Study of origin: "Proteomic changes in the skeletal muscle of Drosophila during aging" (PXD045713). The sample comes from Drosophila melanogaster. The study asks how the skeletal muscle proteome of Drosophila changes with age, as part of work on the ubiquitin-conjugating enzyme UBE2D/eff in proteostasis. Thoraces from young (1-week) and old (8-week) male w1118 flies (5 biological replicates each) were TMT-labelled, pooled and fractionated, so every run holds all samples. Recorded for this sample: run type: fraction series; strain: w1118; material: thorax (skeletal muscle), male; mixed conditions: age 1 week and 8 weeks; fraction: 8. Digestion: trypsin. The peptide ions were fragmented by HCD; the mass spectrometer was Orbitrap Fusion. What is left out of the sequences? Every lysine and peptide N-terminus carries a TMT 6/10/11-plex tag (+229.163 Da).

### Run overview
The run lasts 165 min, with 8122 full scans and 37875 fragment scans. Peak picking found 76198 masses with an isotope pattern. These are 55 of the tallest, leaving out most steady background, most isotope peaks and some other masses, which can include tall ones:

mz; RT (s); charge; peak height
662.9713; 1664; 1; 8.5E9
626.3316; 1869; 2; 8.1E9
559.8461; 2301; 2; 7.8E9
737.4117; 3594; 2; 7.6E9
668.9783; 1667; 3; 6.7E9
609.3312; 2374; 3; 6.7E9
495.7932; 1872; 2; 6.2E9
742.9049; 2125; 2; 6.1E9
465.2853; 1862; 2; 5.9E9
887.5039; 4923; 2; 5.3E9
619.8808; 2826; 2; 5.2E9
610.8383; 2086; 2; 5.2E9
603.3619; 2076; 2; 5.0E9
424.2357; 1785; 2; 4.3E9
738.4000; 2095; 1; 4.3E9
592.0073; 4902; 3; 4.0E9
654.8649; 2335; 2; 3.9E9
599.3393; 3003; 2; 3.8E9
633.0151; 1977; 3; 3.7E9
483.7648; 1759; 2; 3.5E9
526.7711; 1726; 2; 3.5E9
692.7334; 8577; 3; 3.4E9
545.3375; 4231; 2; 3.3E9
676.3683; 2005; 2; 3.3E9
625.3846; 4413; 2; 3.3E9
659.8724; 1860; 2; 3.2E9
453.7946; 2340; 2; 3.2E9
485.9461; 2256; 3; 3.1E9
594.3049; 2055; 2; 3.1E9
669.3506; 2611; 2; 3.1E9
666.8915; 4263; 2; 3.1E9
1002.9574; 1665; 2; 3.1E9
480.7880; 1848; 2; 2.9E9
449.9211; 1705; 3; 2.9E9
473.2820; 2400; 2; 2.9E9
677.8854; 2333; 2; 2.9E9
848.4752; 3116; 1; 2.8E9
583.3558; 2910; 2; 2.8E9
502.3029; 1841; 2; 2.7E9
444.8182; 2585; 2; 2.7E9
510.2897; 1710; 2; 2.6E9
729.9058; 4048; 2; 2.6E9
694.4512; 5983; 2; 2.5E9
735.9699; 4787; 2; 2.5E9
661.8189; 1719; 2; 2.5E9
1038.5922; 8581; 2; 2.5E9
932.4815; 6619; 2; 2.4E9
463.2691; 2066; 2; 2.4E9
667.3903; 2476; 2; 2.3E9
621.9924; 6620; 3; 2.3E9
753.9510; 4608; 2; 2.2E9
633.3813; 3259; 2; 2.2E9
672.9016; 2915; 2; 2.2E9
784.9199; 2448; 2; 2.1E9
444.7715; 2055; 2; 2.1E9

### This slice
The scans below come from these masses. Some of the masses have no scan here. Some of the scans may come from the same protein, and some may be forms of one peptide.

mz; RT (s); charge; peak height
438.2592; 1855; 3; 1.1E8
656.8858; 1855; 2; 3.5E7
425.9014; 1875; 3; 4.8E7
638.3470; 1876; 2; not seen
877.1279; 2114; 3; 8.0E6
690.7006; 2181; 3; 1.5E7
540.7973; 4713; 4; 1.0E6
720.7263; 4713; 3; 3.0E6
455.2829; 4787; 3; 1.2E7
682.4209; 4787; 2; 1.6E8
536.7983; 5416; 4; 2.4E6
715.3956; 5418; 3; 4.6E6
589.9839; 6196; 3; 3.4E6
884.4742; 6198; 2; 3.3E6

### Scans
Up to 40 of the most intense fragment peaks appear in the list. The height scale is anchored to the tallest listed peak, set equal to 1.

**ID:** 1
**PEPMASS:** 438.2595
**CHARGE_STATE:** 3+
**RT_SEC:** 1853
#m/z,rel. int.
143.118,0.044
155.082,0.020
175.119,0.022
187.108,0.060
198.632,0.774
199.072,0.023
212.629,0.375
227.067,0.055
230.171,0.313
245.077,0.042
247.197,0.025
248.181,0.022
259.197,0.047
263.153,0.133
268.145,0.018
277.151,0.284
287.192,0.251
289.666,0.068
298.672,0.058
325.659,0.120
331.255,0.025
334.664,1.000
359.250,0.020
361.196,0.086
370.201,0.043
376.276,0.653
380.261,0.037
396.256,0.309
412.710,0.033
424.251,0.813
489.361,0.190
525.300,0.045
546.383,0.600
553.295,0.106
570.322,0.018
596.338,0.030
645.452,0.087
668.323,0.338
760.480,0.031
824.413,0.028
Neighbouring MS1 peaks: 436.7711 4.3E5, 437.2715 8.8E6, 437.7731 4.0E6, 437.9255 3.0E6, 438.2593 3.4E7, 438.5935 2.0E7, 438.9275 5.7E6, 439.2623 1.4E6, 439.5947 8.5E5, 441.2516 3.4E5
Best hit: GHEDVGLK, 0.99
Source protein: Leucine-rich PPR motif-containing protein, mitochondrial (bsf, Q9VJ86)
Fragment assignments:
212.629,b2++
227.067,int ED-H2O
230.171,whole tag
245.077,int ED
259.197,a1
268.145,b3-H2O++
277.151,b3++
287.192,b1
325.659,b4-H2O++
334.664,b4++
359.250,y1-NH3
376.276,y1
396.256,a2
412.710,b6++
424.251,b2
489.361,y2
525.300,a3
546.383,y3
553.295,b3
645.452,y4
668.323,b4
760.480,y5
824.413,b6

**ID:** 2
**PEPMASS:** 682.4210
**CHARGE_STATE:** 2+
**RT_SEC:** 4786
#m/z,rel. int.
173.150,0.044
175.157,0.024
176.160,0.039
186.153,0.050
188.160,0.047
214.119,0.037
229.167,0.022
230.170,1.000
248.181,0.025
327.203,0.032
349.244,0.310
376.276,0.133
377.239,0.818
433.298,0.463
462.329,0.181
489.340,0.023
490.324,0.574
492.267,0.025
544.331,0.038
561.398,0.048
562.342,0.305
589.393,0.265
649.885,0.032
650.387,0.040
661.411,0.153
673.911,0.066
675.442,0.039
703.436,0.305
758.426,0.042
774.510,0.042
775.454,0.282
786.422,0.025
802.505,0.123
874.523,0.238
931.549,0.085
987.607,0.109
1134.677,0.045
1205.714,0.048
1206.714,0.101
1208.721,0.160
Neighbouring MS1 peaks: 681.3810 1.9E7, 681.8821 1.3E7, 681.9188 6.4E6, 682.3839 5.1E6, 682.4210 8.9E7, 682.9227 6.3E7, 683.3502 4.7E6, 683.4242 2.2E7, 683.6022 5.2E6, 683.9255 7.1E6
Best hit: FIVNVEGK, 0.99
Source protein: Leucine-rich PPR motif-containing protein, mitochondrial (bsf, Q9VJ86)
Fragment assignments:
214.119,int VN
230.170,whole tag
327.203,int IVN
349.244,a1
376.276,y1
377.239,b1
433.298,y2
462.329,a2
490.324,b2
544.331,y3-H2O
561.398,a3
562.342,y3
589.393,b3
661.411,y4
673.911,parent-NH3++
675.442,a4
703.436,b4
758.426,y5-NH3
774.510,a5
775.454,y5
802.505,b5
874.523,y6
931.549,b6
987.607,y7

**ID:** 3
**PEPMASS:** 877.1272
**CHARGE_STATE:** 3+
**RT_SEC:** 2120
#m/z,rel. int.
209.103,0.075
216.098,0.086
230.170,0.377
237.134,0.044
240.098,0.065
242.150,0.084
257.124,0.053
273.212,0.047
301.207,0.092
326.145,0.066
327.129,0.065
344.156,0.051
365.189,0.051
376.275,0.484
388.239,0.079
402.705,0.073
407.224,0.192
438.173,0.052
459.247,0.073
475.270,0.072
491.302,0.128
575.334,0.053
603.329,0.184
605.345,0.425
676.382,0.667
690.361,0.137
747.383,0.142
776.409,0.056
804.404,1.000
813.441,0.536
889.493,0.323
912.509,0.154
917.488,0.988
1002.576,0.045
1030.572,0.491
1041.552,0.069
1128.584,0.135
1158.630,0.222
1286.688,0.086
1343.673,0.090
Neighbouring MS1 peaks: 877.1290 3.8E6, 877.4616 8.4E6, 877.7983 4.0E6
Best hit: ASSQSGGIIQQSQSEVHANDK, 0.99
Source protein: Pericardine (prc, Q9U617)
Fragment assignments:
209.103,int HA
216.098,int SQ
230.170,whole tag
237.134,int VH
242.150,int IQ
257.124,int QQ
273.212,a1
301.207,b1
326.145,int QQS-H2O
344.156,int QQS
376.275,y1
388.239,b2
407.224,y5++
438.173,int HAND
475.270,b3
491.302,y2
575.334,a4
603.329,b4
605.345,y3
676.382,y4
690.361,b5
747.383,b6
776.409,a7
804.404,b7
813.441,y5
889.493,a8
912.509,y6
917.488,b8
1002.576,a9
1030.572,b9
1041.552,y7
1128.584,y8
1158.630,b10
1286.688,b11
1343.673,y10

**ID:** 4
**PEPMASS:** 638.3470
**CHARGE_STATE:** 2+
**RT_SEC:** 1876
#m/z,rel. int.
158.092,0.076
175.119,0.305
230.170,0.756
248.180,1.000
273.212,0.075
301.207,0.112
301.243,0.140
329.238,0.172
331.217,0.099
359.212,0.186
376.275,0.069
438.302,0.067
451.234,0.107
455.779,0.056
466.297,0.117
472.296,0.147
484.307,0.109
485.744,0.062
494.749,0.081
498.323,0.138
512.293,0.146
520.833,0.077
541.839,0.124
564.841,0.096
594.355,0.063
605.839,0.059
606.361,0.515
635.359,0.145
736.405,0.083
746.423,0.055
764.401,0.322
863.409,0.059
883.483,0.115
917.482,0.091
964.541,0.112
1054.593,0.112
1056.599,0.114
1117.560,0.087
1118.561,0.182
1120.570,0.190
Best hit: ELYEHSLR, 0.99
Source protein: Acyl-coenzyme A oxidase 1 (Acox1, Q7KML2)
Fragment assignments:
158.092,y1-NH3
175.119,y1
230.170,whole tag
331.217,a1
359.212,b1
451.234,b5++
472.296,b2
485.744,b6-H2O++
494.749,b6++
512.293,y4
635.359,b3
736.405,a4
764.401,b4
917.482,y7

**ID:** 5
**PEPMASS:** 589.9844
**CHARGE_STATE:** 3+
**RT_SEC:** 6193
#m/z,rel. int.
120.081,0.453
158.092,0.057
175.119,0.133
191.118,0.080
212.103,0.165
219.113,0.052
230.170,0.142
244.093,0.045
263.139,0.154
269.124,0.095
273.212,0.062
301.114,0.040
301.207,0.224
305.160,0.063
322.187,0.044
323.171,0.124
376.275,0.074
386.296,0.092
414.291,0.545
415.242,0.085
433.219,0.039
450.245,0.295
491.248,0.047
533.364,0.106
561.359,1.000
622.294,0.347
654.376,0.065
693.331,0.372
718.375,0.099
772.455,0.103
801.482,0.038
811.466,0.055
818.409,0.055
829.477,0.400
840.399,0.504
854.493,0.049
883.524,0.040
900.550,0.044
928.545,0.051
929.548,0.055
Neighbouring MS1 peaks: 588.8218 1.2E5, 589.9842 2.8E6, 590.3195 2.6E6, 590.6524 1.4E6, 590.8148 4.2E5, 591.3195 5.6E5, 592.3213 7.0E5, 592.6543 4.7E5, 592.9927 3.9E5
Best hit: AIFPNGVFAGDQFR, 0.99
Source protein: E3 ubiquitin-protein ligase CBL (Cbl, Q9VSK2)
Fragment assignments:
120.081,immonium F
158.092,y1-NH3
175.119,y1
191.118,int FA-CO
212.103,int PN
219.113,int FA
230.170,whole tag
244.093,int DQ
269.124,int PNG
273.212,a1
301.114,int GDQ
301.207,b1
305.160,y2-NH3
322.187,y2
386.296,a2
414.291,b2
433.219,y3-NH3
450.245,y3
533.364,a3
561.359,b3
622.294,y5
693.331,y6
772.455,b5
801.482,a6
811.466,b6-H2O
829.477,b6
840.399,y7
900.550,a7
928.545,b7
929.548,b7 13C

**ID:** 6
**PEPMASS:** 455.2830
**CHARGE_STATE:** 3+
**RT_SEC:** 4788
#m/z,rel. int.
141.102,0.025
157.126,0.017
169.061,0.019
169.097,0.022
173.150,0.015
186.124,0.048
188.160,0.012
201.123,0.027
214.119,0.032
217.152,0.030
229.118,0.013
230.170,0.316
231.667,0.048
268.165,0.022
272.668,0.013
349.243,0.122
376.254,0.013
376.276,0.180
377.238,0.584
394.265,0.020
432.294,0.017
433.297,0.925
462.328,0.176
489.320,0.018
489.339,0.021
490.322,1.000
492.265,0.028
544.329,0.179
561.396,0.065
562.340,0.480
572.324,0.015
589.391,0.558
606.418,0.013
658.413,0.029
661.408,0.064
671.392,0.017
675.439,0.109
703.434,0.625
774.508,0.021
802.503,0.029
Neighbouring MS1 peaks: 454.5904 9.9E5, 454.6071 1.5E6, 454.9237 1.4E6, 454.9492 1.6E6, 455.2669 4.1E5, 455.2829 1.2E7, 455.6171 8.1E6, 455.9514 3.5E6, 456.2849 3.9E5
Same neutral mass as scan 2, at another charge and at about the same time. The peaks in common include scan 2's b2, b3, b4, b5, y1, y2, y3 and y4.
Best hit: FIVNVEGK, 0.99
Source protein: Leucine-rich PPR motif-containing protein, mitochondrial (bsf, Q9VJ86)
Fragment assignments:
186.124,int VN-CO
201.123,int VE-CO
214.119,int VN
217.152,y2++
229.118,int VE
230.170,whole tag
272.668,y3-H2O++
349.243,a1
376.276,y1
377.238,b1
433.297,y2
462.328,a2
490.322,b2
544.329,y3-H2O
561.396,a3
562.340,y3
589.391,b3
661.408,y4
675.439,a4
703.434,b4
774.508,a5
802.503,b5

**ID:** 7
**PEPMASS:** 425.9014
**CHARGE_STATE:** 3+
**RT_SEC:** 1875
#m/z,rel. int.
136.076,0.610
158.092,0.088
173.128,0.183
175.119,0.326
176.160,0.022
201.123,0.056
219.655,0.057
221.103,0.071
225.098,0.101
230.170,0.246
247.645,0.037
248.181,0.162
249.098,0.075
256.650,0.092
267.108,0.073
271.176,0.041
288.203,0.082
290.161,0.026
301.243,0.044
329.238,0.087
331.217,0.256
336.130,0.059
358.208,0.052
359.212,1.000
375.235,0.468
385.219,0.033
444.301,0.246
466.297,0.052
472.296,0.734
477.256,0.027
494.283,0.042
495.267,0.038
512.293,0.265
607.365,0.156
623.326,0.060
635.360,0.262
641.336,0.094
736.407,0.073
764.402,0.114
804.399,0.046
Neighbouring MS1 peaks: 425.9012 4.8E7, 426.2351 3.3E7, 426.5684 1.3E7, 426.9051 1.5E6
The same neutral mass as scan 4, at another charge and at about the same time. Shared peaks include scan 4's b1, b2, b3, b4, y1 and y4.
Best hit: ELYEHSLR, 0.99
Source protein: Acyl-coenzyme A oxidase 1 (Acox1, Q7KML2)
Fragment assignments:
136.076,immonium Y
158.092,y1-NH3
173.128,int SL-CO
175.119,y1
201.123,int SL
225.098,int HS
230.170,whole tag
247.645,y4-H2O++
249.098,int EH-H2O
256.650,y4++
267.108,int EH
271.176,y2-NH3
288.203,y2
331.217,a1
358.208,y3-NH3
359.212,b1
375.235,y3
444.301,a2
472.296,b2
494.283,y4-H2O
495.267,y4-NH3
512.293,y4
607.365,a3
623.326,y5-H2O
635.360,b3
641.336,y5
736.407,a4
764.402,b4
804.399,y6

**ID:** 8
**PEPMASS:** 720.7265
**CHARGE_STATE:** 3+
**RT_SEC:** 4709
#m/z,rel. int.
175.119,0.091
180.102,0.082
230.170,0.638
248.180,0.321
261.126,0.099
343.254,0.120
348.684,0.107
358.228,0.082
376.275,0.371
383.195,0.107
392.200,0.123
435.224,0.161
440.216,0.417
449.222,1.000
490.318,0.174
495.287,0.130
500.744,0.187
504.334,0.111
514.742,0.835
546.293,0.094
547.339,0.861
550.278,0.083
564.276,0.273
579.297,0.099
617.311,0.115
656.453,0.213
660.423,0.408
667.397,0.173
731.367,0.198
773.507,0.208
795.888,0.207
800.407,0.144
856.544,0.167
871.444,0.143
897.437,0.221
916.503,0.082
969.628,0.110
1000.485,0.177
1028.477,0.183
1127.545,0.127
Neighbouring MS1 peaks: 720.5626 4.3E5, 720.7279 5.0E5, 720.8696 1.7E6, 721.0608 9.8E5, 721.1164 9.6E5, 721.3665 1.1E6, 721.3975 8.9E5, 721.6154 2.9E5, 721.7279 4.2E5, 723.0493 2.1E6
Best hit: QHSNSNMVIM(+15.99)LIGNK, 0.99
Source protein: Ras-related protein Rab-2 (Rab2, O18333)
Fragment assignments:
230.170,whole tag
261.126,int IM(+15.99)
348.684,b4++
358.228,b1
376.275,y1
383.195,b5-H2O++
392.200,b5++
440.216,b6-H2O++
449.222,b6++
490.318,y2
495.287,b2
514.742,b7++
547.339,y3
564.276,b8++
660.423,y4
773.507,y5
856.544,y6-CH4SO
897.437,b6
969.628,y7-CH4SO
1000.485,a7
1028.477,b7
1127.545,b8

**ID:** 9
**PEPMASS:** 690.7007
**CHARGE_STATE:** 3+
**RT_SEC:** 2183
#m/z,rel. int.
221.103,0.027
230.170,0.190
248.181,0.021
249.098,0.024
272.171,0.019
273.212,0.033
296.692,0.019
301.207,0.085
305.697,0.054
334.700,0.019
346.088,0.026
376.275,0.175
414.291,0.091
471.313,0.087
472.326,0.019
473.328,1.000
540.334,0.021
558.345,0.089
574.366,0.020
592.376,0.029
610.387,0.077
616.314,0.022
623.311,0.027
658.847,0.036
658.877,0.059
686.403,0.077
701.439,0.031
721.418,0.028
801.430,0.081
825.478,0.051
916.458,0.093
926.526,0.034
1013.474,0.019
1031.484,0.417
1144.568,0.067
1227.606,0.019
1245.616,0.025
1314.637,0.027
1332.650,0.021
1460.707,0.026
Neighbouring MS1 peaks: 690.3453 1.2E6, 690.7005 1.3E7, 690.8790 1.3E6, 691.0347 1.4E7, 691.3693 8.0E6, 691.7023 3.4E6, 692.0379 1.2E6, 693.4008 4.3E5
Best hit: ALGSQDDDLTSQHPK, 0.99
Source protein: COP9 signalosome complex subunit 3 (CSN3, Q8SYG2)
Fragment assignments:
230.170,whole tag
273.212,a1
301.207,b1
305.697,y3++
346.088,int DDD
376.275,y1
414.291,b2
471.313,b3
473.328,y2
540.334,b4-H2O
558.345,b4
592.376,y3-H2O
610.387,y3
686.403,b5
721.418,y4-NH3
801.430,b6
825.478,y5
916.458,b7
926.526,y6
1013.474,b8-H2O
1031.484,b8
1144.568,b9
1227.606,b10-H2O
1245.616,b10
1314.637,b11-H2O
1332.650,b11
1460.707,b12

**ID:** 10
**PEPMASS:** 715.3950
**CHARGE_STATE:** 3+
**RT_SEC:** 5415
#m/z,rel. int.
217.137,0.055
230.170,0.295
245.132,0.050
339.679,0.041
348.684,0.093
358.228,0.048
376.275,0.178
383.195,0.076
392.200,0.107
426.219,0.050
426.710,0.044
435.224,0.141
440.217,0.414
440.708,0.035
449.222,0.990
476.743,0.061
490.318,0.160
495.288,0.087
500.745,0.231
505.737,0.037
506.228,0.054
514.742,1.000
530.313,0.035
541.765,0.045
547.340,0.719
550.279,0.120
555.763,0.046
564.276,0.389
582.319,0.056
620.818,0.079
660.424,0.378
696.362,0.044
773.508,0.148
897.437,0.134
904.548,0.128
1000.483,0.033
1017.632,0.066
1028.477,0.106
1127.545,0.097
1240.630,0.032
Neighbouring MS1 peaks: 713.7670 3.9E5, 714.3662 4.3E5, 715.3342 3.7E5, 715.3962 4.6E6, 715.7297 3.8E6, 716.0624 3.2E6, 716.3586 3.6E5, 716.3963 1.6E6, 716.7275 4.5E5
Against scan 8, this peptide measures about 15.99 Da lighter. Recurring here: that scan's b7++, b8, b8++, y1, y2, y3, y4 and y5.
Best hit: QHSNSNMVIMLIGNK, 0.99
Source protein: Ras-related protein Rab-2 (Rab2, O18333)
Fragment assignments:
217.137,int IM-CO
230.170,whole tag
245.132,int IM
339.679,b4-H2O++
348.684,b4++
358.228,b1
376.275,y1
383.195,b5-H2O++
392.200,b5++
440.217,b6-H2O++
440.708,b6-NH3++
449.222,b6++
490.318,y2
495.288,b2
505.737,b7-H2O++
506.228,b7-NH3++
514.742,b7++
530.313,y3-NH3
547.340,y3
555.763,b8-NH3++
564.276,b8++
582.319,b3
620.818,b9++
660.424,y4
696.362,b4
773.508,y5
897.437,b6
904.548,y6
1000.483,a7
1017.632,y7
1028.477,b7
1127.545,b8
1240.630,b9

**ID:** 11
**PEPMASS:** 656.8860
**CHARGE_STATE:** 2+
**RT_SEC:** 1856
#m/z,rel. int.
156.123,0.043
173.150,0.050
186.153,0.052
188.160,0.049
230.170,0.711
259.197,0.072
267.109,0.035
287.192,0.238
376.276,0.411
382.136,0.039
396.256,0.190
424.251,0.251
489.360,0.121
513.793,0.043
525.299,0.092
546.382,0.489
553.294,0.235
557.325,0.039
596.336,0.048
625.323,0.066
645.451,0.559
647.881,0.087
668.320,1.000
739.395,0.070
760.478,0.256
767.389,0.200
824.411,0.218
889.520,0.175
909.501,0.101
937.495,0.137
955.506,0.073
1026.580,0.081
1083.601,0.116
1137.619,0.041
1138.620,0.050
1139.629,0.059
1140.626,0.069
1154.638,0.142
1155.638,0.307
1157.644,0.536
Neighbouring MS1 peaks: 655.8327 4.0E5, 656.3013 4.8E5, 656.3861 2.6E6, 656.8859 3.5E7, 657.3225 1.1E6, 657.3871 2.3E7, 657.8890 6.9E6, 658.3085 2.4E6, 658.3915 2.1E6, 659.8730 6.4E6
The same neutral mass as scan 1, in a different charge state and at about the same time. The peaks in common include that scan's b3, b4, b6, y1, y2, y3, y4 and y5.
Best hit: GHEDVGLK, 0.99
Source protein: Leucine-rich PPR motif-containing protein, mitochondrial (bsf, Q9VJ86)
Fragment assignments:
230.170,whole tag
259.197,a1
267.109,int HE
287.192,b1
376.276,y1
382.136,int HED
396.256,a2
424.251,b2
489.360,y2
513.793,y7++
525.299,a3
546.382,y3
553.294,b3
645.451,y4
647.881,parent-H2O++
668.320,b4
739.395,a5
760.478,y5
767.389,b5
824.411,b6
889.520,y6
909.501,a7
937.495,b7
1026.580,y7

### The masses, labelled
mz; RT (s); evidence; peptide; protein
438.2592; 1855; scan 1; GHEDVGLK; bsf
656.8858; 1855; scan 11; GHEDVGLK; bsf
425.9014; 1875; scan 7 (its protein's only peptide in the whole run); ELYEHSLR; Acox1 (rests on one peptide)
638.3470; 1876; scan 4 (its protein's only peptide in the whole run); ELYEHSLR; Acox1 (rests on one peptide)
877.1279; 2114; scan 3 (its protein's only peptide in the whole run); ASSQSGGIIQQSQSEVHANDK; prc (rests on one peptide)
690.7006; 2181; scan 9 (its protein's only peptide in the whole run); ALGSQDDDLTSQHPK; CSN3 (rests on one peptide)
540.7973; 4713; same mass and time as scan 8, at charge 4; QHSNSNMVIM(+15.99)LIGNK; Rab2
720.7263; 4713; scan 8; QHSNSNMVIM(+15.99)LIGNK; Rab2
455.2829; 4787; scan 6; FIVNVEGK; bsf
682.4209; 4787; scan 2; FIVNVEGK; bsf
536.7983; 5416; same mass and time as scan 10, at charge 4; QHSNSNMVIMLIGNK; Rab2
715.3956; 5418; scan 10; QHSNSNMVIMLIGNK; Rab2
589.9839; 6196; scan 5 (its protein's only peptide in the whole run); AIFPNGVFAGDQFR; Cbl (rests on one peptide)
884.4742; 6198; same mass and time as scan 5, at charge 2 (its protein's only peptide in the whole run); AIFPNGVFAGDQFR; Cbl (rests on one peptide)

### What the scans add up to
- Scans 1, 2, 6 and 11: 2 peptides of Leucine-rich PPR motif-containing protein, mitochondrial (bsf, Q9VJ86). These scans cover residues 327-334 and 663-670 of its 1412 residues.